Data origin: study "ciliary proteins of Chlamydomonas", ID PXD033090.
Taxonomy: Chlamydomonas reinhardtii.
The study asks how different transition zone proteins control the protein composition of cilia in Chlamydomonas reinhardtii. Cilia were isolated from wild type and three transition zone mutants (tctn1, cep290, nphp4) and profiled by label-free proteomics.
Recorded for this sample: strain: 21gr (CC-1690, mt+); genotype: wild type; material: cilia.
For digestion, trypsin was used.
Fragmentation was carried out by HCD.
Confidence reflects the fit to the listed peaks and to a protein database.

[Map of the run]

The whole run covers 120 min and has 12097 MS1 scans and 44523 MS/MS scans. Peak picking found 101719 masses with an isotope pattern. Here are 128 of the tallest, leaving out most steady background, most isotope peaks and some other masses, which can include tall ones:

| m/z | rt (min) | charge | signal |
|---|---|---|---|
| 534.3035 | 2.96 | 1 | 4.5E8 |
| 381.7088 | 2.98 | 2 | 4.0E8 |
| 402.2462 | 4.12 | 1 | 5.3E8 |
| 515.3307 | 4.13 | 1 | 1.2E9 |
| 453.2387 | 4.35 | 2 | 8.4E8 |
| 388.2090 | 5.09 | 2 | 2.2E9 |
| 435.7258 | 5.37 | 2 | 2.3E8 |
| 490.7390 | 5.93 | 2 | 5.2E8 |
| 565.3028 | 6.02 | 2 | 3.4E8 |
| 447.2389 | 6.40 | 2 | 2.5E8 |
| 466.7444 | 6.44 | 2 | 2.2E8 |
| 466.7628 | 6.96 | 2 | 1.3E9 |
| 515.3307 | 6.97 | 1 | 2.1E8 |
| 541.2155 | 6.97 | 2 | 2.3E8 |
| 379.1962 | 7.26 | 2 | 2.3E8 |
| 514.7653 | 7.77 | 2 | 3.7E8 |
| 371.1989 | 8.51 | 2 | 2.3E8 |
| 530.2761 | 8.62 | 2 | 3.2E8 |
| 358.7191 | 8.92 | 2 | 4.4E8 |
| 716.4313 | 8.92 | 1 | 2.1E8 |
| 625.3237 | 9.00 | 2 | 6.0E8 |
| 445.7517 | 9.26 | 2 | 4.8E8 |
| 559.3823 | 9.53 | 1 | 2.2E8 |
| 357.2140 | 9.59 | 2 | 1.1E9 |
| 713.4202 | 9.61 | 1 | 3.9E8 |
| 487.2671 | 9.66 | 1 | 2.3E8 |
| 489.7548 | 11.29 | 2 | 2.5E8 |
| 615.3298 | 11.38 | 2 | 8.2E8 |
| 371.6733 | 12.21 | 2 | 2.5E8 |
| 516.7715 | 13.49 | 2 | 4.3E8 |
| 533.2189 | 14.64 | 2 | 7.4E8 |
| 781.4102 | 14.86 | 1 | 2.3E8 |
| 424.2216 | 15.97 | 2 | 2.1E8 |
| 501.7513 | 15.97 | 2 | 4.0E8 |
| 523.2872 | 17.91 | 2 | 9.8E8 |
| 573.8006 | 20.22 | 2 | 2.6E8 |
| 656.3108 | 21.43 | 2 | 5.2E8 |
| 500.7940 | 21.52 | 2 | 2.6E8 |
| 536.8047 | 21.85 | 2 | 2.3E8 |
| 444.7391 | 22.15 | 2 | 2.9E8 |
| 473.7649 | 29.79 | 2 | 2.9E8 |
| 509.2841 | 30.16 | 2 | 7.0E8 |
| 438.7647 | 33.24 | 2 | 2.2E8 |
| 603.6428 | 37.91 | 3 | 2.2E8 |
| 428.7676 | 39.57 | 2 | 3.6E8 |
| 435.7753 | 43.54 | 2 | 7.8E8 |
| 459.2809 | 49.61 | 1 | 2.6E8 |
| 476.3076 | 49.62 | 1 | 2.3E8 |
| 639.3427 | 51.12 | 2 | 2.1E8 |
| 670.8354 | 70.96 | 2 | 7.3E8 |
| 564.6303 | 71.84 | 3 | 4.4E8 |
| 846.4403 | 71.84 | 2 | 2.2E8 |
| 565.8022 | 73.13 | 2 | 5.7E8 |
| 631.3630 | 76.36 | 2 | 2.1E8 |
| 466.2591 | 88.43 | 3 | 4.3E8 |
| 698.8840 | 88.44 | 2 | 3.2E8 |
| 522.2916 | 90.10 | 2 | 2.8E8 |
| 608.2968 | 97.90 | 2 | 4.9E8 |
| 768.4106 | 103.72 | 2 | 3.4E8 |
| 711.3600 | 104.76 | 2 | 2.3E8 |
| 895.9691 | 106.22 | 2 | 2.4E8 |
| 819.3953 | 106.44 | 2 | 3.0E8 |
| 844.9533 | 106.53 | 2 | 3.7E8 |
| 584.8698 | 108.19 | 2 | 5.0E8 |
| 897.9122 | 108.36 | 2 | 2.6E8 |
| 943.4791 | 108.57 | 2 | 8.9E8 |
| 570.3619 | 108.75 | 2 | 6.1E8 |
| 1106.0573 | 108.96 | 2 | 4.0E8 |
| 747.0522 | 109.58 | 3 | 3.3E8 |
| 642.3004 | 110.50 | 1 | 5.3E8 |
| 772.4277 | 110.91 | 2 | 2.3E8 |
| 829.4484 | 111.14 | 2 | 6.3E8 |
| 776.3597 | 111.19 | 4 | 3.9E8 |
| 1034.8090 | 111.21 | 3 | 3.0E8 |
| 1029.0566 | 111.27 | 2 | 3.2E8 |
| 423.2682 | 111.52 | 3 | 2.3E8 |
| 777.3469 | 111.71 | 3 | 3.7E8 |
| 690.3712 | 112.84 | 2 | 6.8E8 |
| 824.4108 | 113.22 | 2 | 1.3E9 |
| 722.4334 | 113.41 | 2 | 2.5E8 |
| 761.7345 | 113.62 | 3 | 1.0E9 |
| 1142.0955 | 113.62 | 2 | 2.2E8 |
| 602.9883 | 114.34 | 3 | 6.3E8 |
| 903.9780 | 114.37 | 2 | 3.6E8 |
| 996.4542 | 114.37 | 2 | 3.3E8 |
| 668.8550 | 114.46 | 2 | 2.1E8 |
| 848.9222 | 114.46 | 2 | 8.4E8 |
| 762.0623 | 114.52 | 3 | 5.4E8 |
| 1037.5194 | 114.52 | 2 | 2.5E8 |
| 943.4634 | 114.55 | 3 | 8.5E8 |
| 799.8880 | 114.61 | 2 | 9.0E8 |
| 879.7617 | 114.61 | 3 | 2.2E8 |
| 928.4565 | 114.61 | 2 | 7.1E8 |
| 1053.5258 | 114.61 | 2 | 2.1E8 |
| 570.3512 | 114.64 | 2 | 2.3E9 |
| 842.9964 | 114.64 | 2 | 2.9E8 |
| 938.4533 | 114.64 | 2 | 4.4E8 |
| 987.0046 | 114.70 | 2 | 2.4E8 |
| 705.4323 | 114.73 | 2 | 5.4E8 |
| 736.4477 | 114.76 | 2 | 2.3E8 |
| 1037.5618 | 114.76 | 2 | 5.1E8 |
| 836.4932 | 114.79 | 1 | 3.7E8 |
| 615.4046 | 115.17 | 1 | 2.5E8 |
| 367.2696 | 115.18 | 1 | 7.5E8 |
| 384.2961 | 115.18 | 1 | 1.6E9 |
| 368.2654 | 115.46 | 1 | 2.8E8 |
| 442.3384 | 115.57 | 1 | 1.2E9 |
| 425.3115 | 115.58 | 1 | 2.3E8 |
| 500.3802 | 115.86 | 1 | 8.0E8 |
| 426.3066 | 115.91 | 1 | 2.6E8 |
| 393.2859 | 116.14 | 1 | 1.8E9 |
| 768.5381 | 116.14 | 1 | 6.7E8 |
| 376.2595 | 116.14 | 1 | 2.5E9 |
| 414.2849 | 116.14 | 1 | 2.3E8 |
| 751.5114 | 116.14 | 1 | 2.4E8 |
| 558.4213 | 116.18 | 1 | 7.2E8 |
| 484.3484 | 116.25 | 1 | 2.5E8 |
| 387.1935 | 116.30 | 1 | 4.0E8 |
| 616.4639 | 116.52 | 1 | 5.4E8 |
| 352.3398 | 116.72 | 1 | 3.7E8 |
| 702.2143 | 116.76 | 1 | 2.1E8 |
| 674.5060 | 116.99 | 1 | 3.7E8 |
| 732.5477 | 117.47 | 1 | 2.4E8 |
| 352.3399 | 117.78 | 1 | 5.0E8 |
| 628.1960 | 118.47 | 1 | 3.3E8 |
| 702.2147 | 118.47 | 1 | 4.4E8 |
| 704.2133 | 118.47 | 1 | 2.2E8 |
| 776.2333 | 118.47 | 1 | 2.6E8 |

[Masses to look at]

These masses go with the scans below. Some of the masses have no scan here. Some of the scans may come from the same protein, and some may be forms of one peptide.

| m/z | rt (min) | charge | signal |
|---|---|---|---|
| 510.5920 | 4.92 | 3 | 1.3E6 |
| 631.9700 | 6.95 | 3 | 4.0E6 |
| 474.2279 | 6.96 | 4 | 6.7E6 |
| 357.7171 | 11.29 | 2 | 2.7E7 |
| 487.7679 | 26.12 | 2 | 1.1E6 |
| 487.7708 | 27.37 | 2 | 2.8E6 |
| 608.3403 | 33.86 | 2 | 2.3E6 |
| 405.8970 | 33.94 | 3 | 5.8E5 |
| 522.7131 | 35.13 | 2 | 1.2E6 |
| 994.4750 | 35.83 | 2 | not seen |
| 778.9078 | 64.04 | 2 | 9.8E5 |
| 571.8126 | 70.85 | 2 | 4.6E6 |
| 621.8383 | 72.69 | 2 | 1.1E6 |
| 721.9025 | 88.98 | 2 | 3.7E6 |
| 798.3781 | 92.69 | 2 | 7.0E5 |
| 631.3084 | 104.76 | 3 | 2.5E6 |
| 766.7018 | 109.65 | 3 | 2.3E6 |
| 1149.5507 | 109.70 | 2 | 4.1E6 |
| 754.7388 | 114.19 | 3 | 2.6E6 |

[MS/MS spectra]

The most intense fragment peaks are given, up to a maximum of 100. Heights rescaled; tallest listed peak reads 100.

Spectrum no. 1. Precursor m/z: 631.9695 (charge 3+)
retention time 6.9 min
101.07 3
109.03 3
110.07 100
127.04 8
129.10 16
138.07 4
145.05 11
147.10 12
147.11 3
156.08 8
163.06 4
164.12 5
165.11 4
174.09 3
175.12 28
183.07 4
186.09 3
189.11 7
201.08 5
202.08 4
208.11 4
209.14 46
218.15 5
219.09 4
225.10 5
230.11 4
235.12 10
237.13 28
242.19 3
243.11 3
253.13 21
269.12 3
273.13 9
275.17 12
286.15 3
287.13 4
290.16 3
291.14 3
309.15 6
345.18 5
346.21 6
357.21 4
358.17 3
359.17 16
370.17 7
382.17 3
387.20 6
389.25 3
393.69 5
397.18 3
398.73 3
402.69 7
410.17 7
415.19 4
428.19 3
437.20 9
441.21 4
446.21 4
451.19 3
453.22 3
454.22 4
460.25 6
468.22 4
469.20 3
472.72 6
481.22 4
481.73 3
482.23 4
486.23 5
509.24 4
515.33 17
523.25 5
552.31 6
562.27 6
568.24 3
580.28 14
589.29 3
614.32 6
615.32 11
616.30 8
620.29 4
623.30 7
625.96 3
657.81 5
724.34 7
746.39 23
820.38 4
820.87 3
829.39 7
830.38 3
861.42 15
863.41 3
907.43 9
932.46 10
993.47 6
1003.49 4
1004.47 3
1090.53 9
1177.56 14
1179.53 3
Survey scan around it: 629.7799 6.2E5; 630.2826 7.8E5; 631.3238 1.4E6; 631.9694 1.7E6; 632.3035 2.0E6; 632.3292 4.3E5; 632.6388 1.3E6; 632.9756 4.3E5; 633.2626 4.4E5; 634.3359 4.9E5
What each peak is: {"imm(H)": 110.07, "int NS-CO": 174.09, "y1": 175.12, "int AN": 186.09, "int NS": 202.08, "a2": 209.14, "int HS": 225.10, "int SAA": 230.11, "b2": 237.13, "b3-H2O": 290.16, "b7²⁺": 359.17, "y3": 389.25, "b8-H2O²⁺": 393.69, "b8²⁺": 402.69, "b9-H2O²⁺": 437.20, "b9²⁺": 446.21, "b10-H2O²⁺": 472.72, "b10²⁺": 481.73, "b10²⁺ iso1": 482.23, "b5": 509.24, "y4": 552.31, "b6-H2O": 562.27, "b6": 580.28, "y12²⁺": 657.81, "y6": 746.39, "y16-H2O²⁺": 820.38, "y16-NH3²⁺": 820.87, "y16²⁺": 829.39, "y7": 861.42, "y8": 932.46, "y9": 1003.49, "y10": 1090.53, "y11": 1177.56}
Interpretation: HVANSAHSSAAN(deam)GHYTLR
Estimated probability: 0.99
Also possible: n/a

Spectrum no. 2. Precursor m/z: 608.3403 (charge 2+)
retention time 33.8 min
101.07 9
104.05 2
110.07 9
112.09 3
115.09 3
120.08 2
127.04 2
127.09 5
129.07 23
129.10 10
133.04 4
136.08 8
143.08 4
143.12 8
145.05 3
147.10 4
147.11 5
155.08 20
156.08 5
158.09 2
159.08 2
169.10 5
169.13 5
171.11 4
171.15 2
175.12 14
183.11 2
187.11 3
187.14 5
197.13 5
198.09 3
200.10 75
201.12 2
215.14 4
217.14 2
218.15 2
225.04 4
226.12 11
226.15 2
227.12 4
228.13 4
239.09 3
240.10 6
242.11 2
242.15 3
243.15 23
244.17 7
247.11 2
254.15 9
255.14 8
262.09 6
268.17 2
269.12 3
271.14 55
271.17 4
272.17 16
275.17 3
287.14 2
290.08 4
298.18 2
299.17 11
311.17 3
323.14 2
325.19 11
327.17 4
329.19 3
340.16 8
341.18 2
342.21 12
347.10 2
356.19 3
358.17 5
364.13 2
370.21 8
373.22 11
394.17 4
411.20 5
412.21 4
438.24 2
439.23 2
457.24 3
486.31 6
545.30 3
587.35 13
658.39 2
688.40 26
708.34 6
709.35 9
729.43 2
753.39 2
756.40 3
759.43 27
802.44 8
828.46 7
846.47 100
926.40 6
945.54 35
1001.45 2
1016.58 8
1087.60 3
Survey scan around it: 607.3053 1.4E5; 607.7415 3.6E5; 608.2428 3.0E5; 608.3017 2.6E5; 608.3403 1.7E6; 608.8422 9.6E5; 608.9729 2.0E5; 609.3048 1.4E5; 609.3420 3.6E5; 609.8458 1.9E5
What each peak is: {"a2": 101.07, "imm(R-NH3)": 112.09, "int AA-CO": 115.09, "b2": 129.07, "int AA": 143.08, "int AV-CO": 143.12, "y1-NH3": 158.09, "int SA": 159.08, "int VS-H2O": 169.10, "int AV": 171.11, "y1": 175.12, "int VS": 187.11, "int TI-CO": 187.14, "int TI-H2O": 197.13, "b3": 200.10, "int TI": 215.14, "int AAV": 242.15, "a4": 243.15, "y2-NH3": 255.14, "b4": 271.14, "y2": 272.17, "a5": 342.21, "y3-NH3": 356.19, "b5": 370.21, "y3": 373.22, "b6-H2O": 439.23, "b6": 457.24, "y4": 486.31, "y5": 587.35, "y6": 688.40, "y7": 759.43, "y8-H2O": 828.46, "y8": 846.47, "y9": 945.54, "y10": 1016.58}
Interpretation: GAAAVSATTITPR
Estimated probability: 0.99
Also possible: n/a

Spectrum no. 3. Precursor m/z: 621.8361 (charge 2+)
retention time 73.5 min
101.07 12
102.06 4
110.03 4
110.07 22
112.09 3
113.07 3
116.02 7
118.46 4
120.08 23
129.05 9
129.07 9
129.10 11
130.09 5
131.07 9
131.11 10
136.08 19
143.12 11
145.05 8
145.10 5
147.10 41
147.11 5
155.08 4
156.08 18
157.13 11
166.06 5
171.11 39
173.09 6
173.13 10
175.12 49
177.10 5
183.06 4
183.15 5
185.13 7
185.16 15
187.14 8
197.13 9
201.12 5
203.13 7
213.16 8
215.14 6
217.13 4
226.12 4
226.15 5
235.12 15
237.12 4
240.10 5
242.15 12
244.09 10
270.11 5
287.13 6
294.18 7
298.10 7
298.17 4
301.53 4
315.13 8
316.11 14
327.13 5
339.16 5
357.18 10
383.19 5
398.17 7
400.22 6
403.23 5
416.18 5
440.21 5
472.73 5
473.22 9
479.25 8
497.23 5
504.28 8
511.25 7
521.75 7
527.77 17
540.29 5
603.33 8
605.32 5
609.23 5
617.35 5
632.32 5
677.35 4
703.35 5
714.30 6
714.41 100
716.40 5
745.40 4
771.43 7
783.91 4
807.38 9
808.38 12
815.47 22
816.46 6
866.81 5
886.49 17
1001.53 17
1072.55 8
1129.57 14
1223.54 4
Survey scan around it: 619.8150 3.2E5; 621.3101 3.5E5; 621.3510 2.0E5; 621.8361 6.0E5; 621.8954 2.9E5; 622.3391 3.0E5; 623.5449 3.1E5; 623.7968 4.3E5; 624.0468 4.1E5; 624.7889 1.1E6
What each peak is: {"imm(R-NH3)": 112.09, "a2": 143.12, "b2": 171.11, "y1": 175.12, "b3": 242.15, "int GAD": 244.09, "int GADA": 315.13, "b4-H2O": 339.16, "b4": 357.18, "y3": 403.23, "y4": 504.28, "b6-H2O": 511.25, "y5": 617.35, "y6": 714.41, "y7": 815.47, "y8": 886.49, "y9": 1001.53, "y10": 1072.55, "y11": 1129.57}
Interpretation: LGADATPLTIDR
Estimated probability: 0.90
Also possible: n/a

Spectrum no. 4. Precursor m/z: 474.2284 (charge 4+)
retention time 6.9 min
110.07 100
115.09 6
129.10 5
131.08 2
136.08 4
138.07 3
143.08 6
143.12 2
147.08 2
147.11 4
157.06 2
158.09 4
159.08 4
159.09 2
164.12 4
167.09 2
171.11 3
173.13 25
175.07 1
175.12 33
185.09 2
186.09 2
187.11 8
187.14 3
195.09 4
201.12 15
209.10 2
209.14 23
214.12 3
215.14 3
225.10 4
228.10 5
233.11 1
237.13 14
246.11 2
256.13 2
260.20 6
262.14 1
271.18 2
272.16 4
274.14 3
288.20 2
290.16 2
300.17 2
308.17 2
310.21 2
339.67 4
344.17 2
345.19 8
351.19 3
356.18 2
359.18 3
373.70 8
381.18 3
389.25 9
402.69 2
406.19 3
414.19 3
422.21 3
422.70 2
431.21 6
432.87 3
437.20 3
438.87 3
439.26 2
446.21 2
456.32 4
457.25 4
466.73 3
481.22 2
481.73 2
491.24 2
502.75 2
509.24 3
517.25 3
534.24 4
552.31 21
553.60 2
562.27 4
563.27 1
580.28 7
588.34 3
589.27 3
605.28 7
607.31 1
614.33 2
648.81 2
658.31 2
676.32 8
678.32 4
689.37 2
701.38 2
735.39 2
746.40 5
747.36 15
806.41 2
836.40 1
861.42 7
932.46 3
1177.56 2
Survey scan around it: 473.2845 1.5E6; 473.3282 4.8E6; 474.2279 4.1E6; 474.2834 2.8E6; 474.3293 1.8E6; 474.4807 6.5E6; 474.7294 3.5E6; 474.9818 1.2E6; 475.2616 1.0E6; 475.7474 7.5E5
The same neutral mass as scan 1, at another charge and at about the same time. Shared peaks include that scan's b10²⁺, y1, y3, y4, y6, y7, y8 and y11.
What each peak is: {"imm(H)": 110.07, "int AA-CO": 115.09, "int SA-CO": 131.08, "imm(Y)": 136.08, "int AA": 143.08, "int VA-CO": 143.12, "int SS-CO": 147.08, "int SS-H2O": 157.06, "y1-NH3": 158.09, "int SA": 159.08, "int GH-CO": 167.09, "int VA": 171.11, "int SS": 175.07, "y1": 175.12, "int AN": 186.09, "int TL-CO": 187.14, "int GH": 195.09, "int AH": 209.10, "a2": 209.14, "int TL": 215.14, "int HS": 225.10, "int SSA-H2O": 228.10, "b2": 237.13, "int SSA": 246.11, "y2-NH3": 271.18, "y2": 288.20, "b3-H2O": 290.16, "b3": 308.17, "y5²⁺": 345.19, "b7²⁺": 359.18, "y6²⁺": 373.70, "y3": 389.25, "b8²⁺": 402.69, "b4": 422.21, "y7-NH3²⁺": 422.70, "y7²⁺": 431.21, "b9-H2O²⁺": 437.20, "y12³⁺": 438.87, "b9²⁺": 446.21, "y8²⁺": 466.73, "b10²⁺": 481.73, "b5-H2O": 491.24, "b5": 509.24, "b11²⁺": 517.25, "y4": 552.31, "b6-H2O": 562.27, "b6": 580.28, "y12-H2O²⁺": 648.81, "y5": 689.37, "y6": 746.40, "y7": 861.42, "y8": 932.46, "y11": 1177.56}
Interpretation: HVANSAHSSAAN(deam)GHYTLR
Estimated probability: 0.99
Also possible: n/a

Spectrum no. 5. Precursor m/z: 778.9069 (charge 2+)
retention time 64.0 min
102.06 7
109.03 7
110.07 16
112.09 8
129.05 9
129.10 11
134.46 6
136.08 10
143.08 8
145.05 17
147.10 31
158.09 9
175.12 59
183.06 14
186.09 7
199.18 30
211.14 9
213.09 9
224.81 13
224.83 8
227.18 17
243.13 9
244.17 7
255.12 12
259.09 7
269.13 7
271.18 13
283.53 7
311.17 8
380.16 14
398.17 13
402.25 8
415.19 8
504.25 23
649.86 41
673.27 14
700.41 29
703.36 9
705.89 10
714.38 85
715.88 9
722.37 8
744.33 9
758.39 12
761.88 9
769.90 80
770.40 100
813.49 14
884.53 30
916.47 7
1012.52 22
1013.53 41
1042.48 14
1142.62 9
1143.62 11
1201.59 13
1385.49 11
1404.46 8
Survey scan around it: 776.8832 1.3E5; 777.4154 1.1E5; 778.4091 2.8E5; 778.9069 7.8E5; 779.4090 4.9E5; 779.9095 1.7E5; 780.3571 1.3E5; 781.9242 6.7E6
What each peak is: {"a1": 102.06, "imm(R-NH3)": 112.09, "y1-NH3": 158.09, "y1": 175.12, "int GQ": 186.09, "b2": 259.09, "y2-NH3": 271.18, "b3-NH3": 398.17, "y4": 402.25, "b3": 415.19, "y12²⁺": 649.86, "b5": 673.27, "y7": 700.41, "y13²⁺": 714.38, "b6": 744.33, "p-H2O²⁺": 769.90, "p-NH3²⁺": 770.40, "y8": 813.49, "y9": 884.53, "b9": 1042.48, "y11": 1142.62, "y11 iso1": 1143.62}
Interpretation: EEREEALGQLGGLR
Estimated probability: 0.99
Also possible: n/a

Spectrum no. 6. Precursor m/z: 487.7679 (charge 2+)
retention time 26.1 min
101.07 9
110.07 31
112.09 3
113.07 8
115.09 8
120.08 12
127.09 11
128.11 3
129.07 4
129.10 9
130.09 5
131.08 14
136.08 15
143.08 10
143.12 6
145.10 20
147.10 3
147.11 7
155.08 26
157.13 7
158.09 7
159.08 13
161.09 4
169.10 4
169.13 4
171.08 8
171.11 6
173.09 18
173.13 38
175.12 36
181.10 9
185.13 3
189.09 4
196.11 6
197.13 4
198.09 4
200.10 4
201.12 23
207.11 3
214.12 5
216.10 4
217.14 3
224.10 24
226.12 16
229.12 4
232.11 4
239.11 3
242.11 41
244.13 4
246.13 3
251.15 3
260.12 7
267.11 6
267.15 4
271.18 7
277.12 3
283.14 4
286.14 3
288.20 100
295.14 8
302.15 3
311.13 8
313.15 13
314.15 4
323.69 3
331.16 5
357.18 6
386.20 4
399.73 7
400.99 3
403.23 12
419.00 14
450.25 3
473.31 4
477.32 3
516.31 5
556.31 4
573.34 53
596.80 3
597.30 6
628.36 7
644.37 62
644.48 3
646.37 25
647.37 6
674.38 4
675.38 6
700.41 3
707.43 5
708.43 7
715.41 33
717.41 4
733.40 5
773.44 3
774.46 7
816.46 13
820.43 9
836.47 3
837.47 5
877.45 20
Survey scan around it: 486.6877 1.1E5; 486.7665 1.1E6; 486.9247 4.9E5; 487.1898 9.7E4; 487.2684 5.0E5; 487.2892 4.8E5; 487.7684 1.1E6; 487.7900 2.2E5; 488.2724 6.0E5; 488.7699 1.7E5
What each peak is: {"int AG-CO": 101.07, "imm(R-NH3)": 112.09, "int AA-CO": 115.09, "int AG": 129.07, "a2": 131.08, "int AA": 143.08, "int GI-CO": 143.12, "int TA-CO": 145.10, "int TA-H2O": 155.08, "y1-NH3": 158.09, "b2": 159.08, "int ST-CO": 161.09, "int ST-H2O": 171.08, "int GI": 171.11, "int TA": 173.09, "y1": 175.12, "int ST": 189.09, "int AAG": 200.10, "int ID-CO": 201.12, "int TAA-H2O": 226.12, "int ID": 229.12, "b3-H2O": 242.11, "int TAA": 244.13, "b3": 260.12, "y2-NH3": 271.18, "int GID": 286.14, "y2": 288.20, "b4-H2O": 313.15, "b4": 331.16, "int AGID": 357.18, "y3-NH3": 386.20, "y8-H2O²⁺": 399.73, "y3": 403.23, "y4": 516.31, "y5-NH3": 556.31, "y5": 573.34, "y6": 644.37, "y7": 715.41, "y8": 816.46}
Interpretation: ASTAAGIDLR
Estimated probability: 0.99
Also possible: n/a

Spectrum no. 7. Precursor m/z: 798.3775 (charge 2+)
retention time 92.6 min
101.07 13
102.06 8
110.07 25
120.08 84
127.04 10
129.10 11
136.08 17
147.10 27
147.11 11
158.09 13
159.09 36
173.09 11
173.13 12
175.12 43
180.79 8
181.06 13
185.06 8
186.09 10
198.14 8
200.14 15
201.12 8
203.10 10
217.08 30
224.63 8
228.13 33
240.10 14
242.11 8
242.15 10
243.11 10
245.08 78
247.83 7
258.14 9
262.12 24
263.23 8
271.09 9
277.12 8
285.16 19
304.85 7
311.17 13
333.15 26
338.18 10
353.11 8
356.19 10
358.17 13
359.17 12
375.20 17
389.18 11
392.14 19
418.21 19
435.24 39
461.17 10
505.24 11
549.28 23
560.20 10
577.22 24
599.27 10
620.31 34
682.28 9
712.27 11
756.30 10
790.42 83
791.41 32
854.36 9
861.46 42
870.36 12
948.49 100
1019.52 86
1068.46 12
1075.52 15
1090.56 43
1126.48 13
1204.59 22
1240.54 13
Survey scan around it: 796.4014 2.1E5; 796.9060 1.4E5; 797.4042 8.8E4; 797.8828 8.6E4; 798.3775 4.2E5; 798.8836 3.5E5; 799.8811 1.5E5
What each peak is: {"imm(E)": 102.06, "imm(F)": 120.08, "imm(Y)": 136.08, "y1-NH3": 158.09, "y1": 175.12, "int NA": 186.09, "a2": 217.08, "int AGL": 242.15, "b2": 245.08, "int FN": 262.12, "int EF": 277.12, "int FNA": 333.15, "y2": 338.18, "int GLAN": 356.19, "b3": 392.14, "y3-NH3": 418.21, "y3": 435.24, "y4": 549.28, "b5-NH3": 560.20, "b5": 577.22, "y5": 620.31, "y7": 790.42, "y8": 861.46, "y9": 948.49, "y10": 1019.52, "y11": 1090.56, "y12": 1204.59}
Interpretation: DEFNAASAGLANPYR
Estimated probability: 0.99
Also possible: n/a

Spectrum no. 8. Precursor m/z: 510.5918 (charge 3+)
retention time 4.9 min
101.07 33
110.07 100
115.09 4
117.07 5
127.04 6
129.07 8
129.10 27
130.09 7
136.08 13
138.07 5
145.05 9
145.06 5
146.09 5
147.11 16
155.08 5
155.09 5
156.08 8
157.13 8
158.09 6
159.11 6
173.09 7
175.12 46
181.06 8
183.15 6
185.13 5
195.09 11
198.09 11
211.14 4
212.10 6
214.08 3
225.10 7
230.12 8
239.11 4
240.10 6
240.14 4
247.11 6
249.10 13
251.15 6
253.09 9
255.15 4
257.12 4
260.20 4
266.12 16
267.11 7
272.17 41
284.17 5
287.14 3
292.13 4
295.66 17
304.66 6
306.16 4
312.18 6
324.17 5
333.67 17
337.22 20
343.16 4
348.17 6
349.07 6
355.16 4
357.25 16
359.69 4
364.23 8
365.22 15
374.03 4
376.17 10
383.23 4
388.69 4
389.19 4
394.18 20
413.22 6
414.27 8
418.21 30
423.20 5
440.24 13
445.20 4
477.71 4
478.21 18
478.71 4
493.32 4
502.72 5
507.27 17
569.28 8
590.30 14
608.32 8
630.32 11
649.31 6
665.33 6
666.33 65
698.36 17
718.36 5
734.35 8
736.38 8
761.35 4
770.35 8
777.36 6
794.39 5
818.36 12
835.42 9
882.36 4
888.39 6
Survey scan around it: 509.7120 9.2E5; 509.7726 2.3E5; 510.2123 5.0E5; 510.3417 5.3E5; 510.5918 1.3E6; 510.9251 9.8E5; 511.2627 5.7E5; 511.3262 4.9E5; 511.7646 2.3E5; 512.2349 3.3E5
What each peak is: {"imm(Q)": 101.07, "imm(H)": 110.07, "y1-NH3": 158.09, "y1": 175.12, "int TQ-H2O": 212.10, "int TQ": 230.12, "b2-NH3": 249.10, "int QQ": 257.12, "b2": 266.12, "b5-H2O²⁺": 295.66, "b5²⁺": 304.66, "y2": 312.18, "y5²⁺": 333.67, "int QPE": 355.16, "b6-H2O²⁺": 359.69, "b3-H2O": 376.17, "y6-H2O²⁺": 388.69, "y6-NH3²⁺": 389.19, "b3": 394.18, "y3": 440.24, "b4": 507.27, "y4": 569.28, "b5-H2O": 590.30, "b5": 608.32, "y5-NH3": 649.31, "y5": 666.33, "b6-H2O": 718.36, "b6": 736.38, "y6-NH3": 777.36, "y6": 794.39}
Interpretation: HQQLTQQPEQHR
Estimated probability: 0.99
Also possible: n/a

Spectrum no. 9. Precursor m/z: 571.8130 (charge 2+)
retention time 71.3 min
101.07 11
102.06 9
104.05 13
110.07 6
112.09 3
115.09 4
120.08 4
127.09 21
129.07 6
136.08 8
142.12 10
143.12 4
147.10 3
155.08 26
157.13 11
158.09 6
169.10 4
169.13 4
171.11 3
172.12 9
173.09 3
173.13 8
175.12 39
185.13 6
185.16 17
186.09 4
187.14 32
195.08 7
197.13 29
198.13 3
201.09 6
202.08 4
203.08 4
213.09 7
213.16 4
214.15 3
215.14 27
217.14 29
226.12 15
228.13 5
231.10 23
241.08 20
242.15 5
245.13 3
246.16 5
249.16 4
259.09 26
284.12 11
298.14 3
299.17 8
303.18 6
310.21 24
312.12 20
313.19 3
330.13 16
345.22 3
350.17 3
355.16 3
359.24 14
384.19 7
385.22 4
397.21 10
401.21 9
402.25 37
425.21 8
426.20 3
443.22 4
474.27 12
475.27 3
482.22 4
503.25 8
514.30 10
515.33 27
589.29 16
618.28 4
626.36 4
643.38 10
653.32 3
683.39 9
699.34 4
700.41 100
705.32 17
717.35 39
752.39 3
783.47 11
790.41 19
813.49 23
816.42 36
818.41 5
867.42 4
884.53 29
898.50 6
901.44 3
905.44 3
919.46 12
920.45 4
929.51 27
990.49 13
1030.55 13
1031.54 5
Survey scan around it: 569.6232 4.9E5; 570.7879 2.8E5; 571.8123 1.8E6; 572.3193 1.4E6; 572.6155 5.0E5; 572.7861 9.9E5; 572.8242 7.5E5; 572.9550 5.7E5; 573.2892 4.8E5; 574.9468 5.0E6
Against scan 5, the neutral mass is about 414.19 Da lighter. The peaks in common include scan 5's b2, y1, y4, y7, y8 and y9. Shifted by that mass: that scan's b6 to 330.13 (b3 here).
What each peak is: {"imm(Q)": 101.07, "a1": 102.06, "imm(R-NH3)": 112.09, "y1-NH3": 158.09, "y1": 175.12, "int LGG": 228.13, "a2": 231.10, "b2-H2O": 241.08, "int ALG": 242.15, "b2": 259.09, "int LGQ": 299.17, "b3-H2O": 312.12, "b3": 330.13, "y3": 345.22, "y4-NH3": 385.22, "y4": 402.25, "b4-H2O": 425.21, "b5-H2O": 482.22, "y5": 515.33, "y6-NH3": 626.36, "y6": 643.38, "y7-NH3": 683.39, "y7": 700.41, "y8": 813.49, "y9": 884.53}
Interpretation: EEALGQLGGLR
Estimated probability: 0.99
Also possible: n/a

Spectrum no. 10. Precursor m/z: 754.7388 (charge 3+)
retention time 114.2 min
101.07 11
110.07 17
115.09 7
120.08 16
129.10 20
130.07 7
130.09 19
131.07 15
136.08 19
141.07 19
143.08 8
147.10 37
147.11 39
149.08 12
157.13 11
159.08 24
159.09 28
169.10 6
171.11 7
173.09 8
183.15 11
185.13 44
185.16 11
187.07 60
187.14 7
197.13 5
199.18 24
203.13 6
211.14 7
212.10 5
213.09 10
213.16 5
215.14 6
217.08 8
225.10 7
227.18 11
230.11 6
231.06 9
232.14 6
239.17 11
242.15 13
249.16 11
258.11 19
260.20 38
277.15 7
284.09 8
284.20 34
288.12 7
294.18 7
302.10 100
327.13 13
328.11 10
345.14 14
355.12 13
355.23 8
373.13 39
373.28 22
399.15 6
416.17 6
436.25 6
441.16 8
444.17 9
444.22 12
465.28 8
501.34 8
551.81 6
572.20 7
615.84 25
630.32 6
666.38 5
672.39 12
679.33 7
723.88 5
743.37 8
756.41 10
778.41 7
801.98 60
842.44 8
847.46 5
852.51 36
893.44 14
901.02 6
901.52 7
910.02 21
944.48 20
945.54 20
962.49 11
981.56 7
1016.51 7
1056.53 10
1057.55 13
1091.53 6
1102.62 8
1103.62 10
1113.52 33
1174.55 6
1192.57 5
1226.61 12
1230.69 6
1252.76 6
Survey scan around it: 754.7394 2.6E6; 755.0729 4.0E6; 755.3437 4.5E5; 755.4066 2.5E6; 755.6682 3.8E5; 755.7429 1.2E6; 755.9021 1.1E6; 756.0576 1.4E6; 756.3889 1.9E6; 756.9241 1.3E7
What each peak is: {"imm(Q)": 101.07, "y1-H2O": 129.10, "y1-NH3": 130.09, "y1": 147.11, "a2": 159.08, "b2": 187.07, "y3²⁺": 187.14, "int DAA": 258.11, "y2": 260.20, "b3-H2O": 284.09, "int ADT": 288.12, "b3": 302.10, "a4": 345.14, "b4-H2O": 355.12, "int LLQ": 355.23, "b4": 373.13, "y3": 373.28, "y4": 501.34, "y14²⁺": 801.98, "y15²⁺": 852.51, "y16-H2O²⁺": 901.02, "y16-H2O²⁺ iso1": 901.52, "y16²⁺": 910.02, "y17²⁺": 945.54, "y11": 1252.76}
Interpretation: ADDAADTPPRPPETTLLQIIK
Estimated probability: 0.99
Also possible: n/a
Probable co-eluting peptide: LAVLGYDVNEAAFK (2+), giving b2 185.13, b3 284.20, y2 294.18, y4 436.25, y7 778.41, y10 1113.52, y11 1226.61

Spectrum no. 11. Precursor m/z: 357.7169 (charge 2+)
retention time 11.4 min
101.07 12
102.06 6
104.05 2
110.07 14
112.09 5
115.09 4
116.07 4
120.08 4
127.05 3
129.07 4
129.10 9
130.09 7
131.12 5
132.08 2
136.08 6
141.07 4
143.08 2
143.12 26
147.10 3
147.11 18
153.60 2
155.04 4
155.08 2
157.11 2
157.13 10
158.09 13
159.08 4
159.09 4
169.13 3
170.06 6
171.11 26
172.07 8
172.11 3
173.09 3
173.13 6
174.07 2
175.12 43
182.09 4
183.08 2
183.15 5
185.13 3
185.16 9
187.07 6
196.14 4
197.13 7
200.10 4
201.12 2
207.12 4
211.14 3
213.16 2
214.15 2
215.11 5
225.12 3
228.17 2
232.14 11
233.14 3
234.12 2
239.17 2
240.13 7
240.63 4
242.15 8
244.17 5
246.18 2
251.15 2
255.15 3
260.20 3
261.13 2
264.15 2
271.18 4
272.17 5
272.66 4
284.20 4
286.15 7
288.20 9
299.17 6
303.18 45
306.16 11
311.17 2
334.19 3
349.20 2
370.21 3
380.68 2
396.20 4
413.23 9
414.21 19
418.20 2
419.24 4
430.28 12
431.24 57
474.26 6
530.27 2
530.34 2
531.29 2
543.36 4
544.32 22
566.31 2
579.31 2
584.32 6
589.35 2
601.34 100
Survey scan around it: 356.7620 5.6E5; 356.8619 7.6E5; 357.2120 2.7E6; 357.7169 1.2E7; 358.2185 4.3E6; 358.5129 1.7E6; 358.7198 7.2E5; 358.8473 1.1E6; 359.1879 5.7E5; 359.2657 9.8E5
What each peak is: {"imm(Q)": 101.07, "imm(R-NH3)": 112.09, "int AG": 129.07, "a2": 143.12, "y1-H2O": 157.11, "y1-NH3": 158.09, "b2": 171.11, "int QA-CO": 172.11, "y1": 175.12, "int QA": 200.10, "int LQ-CO": 214.15, "y2-NH3": 215.11, "y2": 232.14, "int LQ": 242.15, "y5-NH3²⁺": 264.15, "y5²⁺": 272.66, "b3": 284.20, "y3-NH3": 286.15, "int GLQ": 299.17, "y3": 303.18, "p-NH3²⁺": 349.20, "int GLQA": 370.21, "y4-H2O": 413.23, "y4-NH3": 414.21, "y4": 431.24, "y5": 544.32, "y6-NH3": 584.32, "y6": 601.34}
Interpretation: LGLQAGR
Estimated probability: 0.99
Also possible: n/a

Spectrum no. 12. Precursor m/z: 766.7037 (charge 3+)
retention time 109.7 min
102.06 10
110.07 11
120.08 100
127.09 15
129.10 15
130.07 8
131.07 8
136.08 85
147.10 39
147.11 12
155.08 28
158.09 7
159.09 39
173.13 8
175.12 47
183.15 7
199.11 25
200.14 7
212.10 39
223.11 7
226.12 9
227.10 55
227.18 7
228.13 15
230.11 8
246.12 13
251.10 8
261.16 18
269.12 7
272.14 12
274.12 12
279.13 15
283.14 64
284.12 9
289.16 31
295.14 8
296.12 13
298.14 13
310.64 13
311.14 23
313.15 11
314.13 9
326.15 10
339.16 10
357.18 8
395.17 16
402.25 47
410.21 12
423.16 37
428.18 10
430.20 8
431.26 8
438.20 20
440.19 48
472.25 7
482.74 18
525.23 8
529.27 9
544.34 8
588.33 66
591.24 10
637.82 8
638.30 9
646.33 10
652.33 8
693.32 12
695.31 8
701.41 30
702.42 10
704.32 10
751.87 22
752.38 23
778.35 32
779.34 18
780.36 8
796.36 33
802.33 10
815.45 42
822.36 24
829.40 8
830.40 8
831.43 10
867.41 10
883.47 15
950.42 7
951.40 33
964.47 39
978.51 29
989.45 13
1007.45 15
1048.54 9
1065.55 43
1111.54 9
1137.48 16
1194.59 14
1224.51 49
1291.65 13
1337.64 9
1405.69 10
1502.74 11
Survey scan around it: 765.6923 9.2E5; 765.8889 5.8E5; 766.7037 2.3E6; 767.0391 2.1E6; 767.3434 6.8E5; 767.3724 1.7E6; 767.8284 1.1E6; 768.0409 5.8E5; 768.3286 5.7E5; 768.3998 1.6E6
What each peak is: {"imm(E)": 102.06, "a2": 127.09, "imm(Y)": 136.08, "b2": 155.08, "y1-NH3": 158.09, "imm(W)": 159.09, "y1": 175.12, "int PT": 199.11, "int NL-CO": 200.14, "b3": 212.10, "int SY-CO": 223.11, "int PE": 227.10, "int NL": 228.13, "int SY": 251.10, "b4": 269.12, "y2-NH3": 272.14, "int GPE": 284.12, "y2": 289.16, "int NPT-H2O": 295.14, "int PES-H2O": 296.12, "int NPT": 313.15, "int PES": 314.13, "b5": 326.15, "int PTGT": 357.18, "y3": 402.25, "b6-NH3": 423.16, "int PGGPE": 438.20, "b6": 440.19, "int PGGPES": 525.23, "y4": 588.33, "int PESYN": 591.24, "b9": 695.31, "y5": 701.41, "int PESYNL": 704.32, "y13²⁺": 751.87, "y13²⁺ iso1": 752.38, "b10-H2O": 778.35, "b10": 796.36, "y6": 815.45, "b12": 950.42, "y7": 978.51, "b13-H2O": 989.45, "b13": 1007.45, "y8": 1065.55, "y9": 1194.59, "y10": 1291.65, "y12": 1405.69, "y13": 1502.74}
Interpretation: PGGGGNPTGTPGGPESYNLWLNR
Estimated probability: 0.99
Also possible: n/a

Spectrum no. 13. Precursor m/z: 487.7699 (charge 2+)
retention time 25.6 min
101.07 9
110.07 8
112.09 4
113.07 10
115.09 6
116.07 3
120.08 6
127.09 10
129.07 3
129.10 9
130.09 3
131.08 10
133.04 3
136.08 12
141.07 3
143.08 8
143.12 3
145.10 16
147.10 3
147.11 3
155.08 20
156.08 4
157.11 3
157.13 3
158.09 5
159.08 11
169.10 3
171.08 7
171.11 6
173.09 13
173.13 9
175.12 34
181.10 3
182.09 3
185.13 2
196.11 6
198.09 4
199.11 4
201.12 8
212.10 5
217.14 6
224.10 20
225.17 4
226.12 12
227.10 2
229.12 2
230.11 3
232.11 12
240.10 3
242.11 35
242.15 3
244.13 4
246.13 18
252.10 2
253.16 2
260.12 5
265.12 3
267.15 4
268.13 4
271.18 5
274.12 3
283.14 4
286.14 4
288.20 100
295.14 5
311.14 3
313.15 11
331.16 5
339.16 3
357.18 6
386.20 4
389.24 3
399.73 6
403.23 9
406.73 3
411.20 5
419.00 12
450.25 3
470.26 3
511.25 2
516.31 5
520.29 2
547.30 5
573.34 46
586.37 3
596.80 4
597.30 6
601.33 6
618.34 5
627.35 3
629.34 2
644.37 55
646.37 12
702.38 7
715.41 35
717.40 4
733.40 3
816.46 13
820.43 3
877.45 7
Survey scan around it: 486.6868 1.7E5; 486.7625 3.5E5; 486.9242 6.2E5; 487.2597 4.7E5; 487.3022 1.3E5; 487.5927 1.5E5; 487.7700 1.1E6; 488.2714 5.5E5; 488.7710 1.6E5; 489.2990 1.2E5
The same precursor as scan 6. Shared peaks include that scan's y1, y2, y3, y4, y5, y6, y7 and y8.
What each peak is: {"int AG-CO": 101.07, "imm(R-NH3)": 112.09, "int AA-CO": 115.09, "int AG": 129.07, "a2": 131.08, "b2-H2O": 141.07, "int AA": 143.08, "int GI-CO": 143.12, "int TA-CO": 145.10, "int TA-H2O": 155.08, "y1-H2O": 157.11, "y1-NH3": 158.09, "b2": 159.08, "int GI": 171.11, "int TA": 173.09, "y1": 175.12, "int ID-CO": 201.12, "int TAA-H2O": 226.12, "int ID": 229.12, "b3-H2O": 242.11, "int AGI": 242.15, "int TAA": 244.13, "b3": 260.12, "y2-NH3": 271.18, "int GID": 286.14, "y2": 288.20, "b4-H2O": 313.15, "b4": 331.16, "int AGID": 357.18, "y3-NH3": 386.20, "y8-H2O²⁺": 399.73, "y3": 403.23, "y4": 516.31, "y5": 573.34, "y6-NH3": 627.35, "y6": 644.37, "y7": 715.41, "y8": 816.46}
Interpretation: ASTAAGIDLR
Estimated probability: 0.99
Also possible: n/a

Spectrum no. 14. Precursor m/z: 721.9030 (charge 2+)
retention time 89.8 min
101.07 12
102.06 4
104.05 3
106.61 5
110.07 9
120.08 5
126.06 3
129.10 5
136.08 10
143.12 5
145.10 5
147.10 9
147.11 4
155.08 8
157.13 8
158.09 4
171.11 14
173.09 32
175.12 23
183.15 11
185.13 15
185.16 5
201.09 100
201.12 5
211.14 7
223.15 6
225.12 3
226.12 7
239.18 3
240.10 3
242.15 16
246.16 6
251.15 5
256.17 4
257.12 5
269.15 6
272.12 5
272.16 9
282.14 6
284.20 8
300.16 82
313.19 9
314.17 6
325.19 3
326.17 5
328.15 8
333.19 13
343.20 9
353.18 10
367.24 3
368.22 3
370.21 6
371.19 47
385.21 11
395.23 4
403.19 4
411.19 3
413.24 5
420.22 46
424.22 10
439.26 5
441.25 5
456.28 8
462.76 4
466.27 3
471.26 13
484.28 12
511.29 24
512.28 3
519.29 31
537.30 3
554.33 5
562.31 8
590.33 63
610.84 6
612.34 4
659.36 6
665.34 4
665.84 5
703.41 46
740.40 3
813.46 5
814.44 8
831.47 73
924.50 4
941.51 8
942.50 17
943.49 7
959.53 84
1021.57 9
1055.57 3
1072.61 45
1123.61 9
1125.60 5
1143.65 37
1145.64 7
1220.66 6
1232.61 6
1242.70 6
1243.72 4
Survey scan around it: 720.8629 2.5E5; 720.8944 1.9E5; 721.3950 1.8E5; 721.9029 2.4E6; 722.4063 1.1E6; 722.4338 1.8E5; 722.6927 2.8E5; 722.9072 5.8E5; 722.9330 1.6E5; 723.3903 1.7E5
What each peak is: {"imm(Q)": 101.07, "imm(E)": 102.06, "int VA-CO": 143.12, "int AL-CO": 157.13, "y1-NH3": 158.09, "int VA": 171.11, "a2": 173.09, "y1": 175.12, "int AL": 185.13, "b2": 201.09, "int LQ": 242.15, "y2": 246.16, "int QQ": 257.12, "a3": 272.16, "b3-H2O": 282.14, "int VAL": 284.20, "b3": 300.16, "int ALQ": 313.19, "y3": 333.19, "a4": 343.20, "b4-H2O": 353.18, "int LQQ": 370.21, "b4": 371.19, "y4-NH3": 403.19, "int EVAL": 413.24, "y4": 420.22, "int ALQQ": 441.25, "a5": 456.28, "b5-H2O": 466.27, "y9-H2O²⁺": 471.26, "b5": 484.28, "y5": 519.29, "y6": 590.33, "b6": 612.34, "y7": 703.41, "y8-H2O": 813.46, "y8-NH3": 814.44, "y8": 831.47, "y9-H2O": 941.51, "y9-NH3": 942.50, "y9": 959.53, "y10": 1072.61, "y11": 1143.65}
Interpretation: AEVALQQLAVSSAR
Estimated probability: 0.99
Also possible: n/a

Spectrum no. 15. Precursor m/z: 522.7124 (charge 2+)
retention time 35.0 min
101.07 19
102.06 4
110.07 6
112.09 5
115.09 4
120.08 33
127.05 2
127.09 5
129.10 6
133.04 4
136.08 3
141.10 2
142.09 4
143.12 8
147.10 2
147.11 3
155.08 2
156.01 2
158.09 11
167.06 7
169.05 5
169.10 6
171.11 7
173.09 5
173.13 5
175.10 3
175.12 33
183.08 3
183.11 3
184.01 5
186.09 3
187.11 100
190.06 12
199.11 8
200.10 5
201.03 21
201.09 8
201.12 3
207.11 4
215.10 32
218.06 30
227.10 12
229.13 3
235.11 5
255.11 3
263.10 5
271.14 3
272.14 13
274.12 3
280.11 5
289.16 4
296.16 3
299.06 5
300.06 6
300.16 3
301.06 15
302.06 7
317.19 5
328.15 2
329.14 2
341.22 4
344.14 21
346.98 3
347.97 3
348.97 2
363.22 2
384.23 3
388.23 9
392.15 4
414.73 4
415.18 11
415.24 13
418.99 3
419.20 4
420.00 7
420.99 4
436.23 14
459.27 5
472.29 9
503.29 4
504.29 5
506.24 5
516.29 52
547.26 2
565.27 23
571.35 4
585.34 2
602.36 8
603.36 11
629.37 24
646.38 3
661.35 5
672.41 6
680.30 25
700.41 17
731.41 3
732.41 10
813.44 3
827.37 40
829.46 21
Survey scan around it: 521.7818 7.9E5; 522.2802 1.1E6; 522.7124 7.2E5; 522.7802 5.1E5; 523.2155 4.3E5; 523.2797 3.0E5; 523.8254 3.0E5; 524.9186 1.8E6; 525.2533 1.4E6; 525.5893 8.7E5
What each peak is: no assignments
Interpretation: none found

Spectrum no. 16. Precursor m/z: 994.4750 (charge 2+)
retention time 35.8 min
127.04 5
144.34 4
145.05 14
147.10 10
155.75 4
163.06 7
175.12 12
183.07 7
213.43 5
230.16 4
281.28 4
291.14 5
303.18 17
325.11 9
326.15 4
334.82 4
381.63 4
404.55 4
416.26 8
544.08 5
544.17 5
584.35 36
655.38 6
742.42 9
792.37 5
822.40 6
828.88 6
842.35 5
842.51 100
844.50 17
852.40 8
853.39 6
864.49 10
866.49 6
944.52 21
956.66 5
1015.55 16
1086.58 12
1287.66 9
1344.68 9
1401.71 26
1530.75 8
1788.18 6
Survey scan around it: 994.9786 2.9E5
What each peak is: {"y1": 175.12, "y3": 303.18, "y4": 416.26, "y6": 584.35, "y7": 655.38, "y8": 742.42, "y10": 944.52, "y11": 1015.55, "y12": 1086.58, "y15": 1287.66, "y16": 1344.68, "y17": 1401.71}
Interpretation: DAAGGSGAGGGGSAATTSAPALGAR
Estimated probability: 0.99
Also possible: n/a

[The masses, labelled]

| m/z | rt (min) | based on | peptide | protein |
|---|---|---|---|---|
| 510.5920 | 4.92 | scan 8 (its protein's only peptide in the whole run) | HQQLTQQPEQHR | dual-specificity kinase (A0A2K3E3Q1) (rests on one peptide) |
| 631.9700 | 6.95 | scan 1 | HVANSAHSSAAN(deam)GHYTLR | Flagellar associated protein (A0A2K3DS96) |
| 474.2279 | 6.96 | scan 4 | HVANSAHSSAAN(deam)GHYTLR | Flagellar associated protein (A0A2K3DS96) |
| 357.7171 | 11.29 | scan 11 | LGLQAGR | Flagellar associated protein (A0A2K3DS96) |
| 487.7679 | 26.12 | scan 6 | ASTAAGIDLR | Flagellar associated protein (A0A2K3DS96) |
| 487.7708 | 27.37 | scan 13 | ASTAAGIDLR | Flagellar associated protein (A0A2K3DS96) |
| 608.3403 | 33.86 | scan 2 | GAAAVSATTITPR | Flagellar associated protein (A0A2K3DS96) |
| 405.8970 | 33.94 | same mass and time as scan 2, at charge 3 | GAAAVSATTITPR | Flagellar associated protein (A0A2K3DS96) |
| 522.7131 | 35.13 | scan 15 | unknown | - |
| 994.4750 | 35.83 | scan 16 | DAAGGSGAGGGGSAATTSAPALGAR | Flagellar associated protein (A0A2K3DS96) |
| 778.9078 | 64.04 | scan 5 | EEREEALGQLGGLR | Flagellar associated protein (A0A2K3DS96) |
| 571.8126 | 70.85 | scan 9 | EEALGQLGGLR | Flagellar associated protein (A0A2K3DS96) |
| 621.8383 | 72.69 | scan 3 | LGADATPLTIDR | Flagellar associated protein (A0A2K3DS96) |
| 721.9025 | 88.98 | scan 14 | AEVALQQLAVSSAR | Flagellar associated protein (A0A2K3DS96) |
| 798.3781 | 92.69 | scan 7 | DEFNAASAGLANPYR | Flagellar associated protein (A0A2K3DS96) |
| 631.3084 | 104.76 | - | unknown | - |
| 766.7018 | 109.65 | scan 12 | PGGGGNPTGTPGGPESYNLWLNR | Flagellar associated protein (A0A2K3DS96) |
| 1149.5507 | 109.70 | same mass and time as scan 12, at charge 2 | PGGGGNPTGTPGGPESYNLWLNR | Flagellar associated protein (A0A2K3DS96) |
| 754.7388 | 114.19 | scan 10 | ADDAADTPPRPPETTLLQIIK | Flagellar associated protein (A0A2K3DS96) |

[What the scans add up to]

- Scans 1, 2, 3, 4, 5, 6, 7, 9, 10, 11, 12, 13, 14 and 16: 12 peptides of Flagellar associated protein (CHLRE_05g245701v5, A0A2K3DS96). These scans cover residues 575-592, 600-622, 655-668, 706-712, 756-769, 940-977, 1027-1038, 1075-1099 and 1260-1280 of its 1326 residues.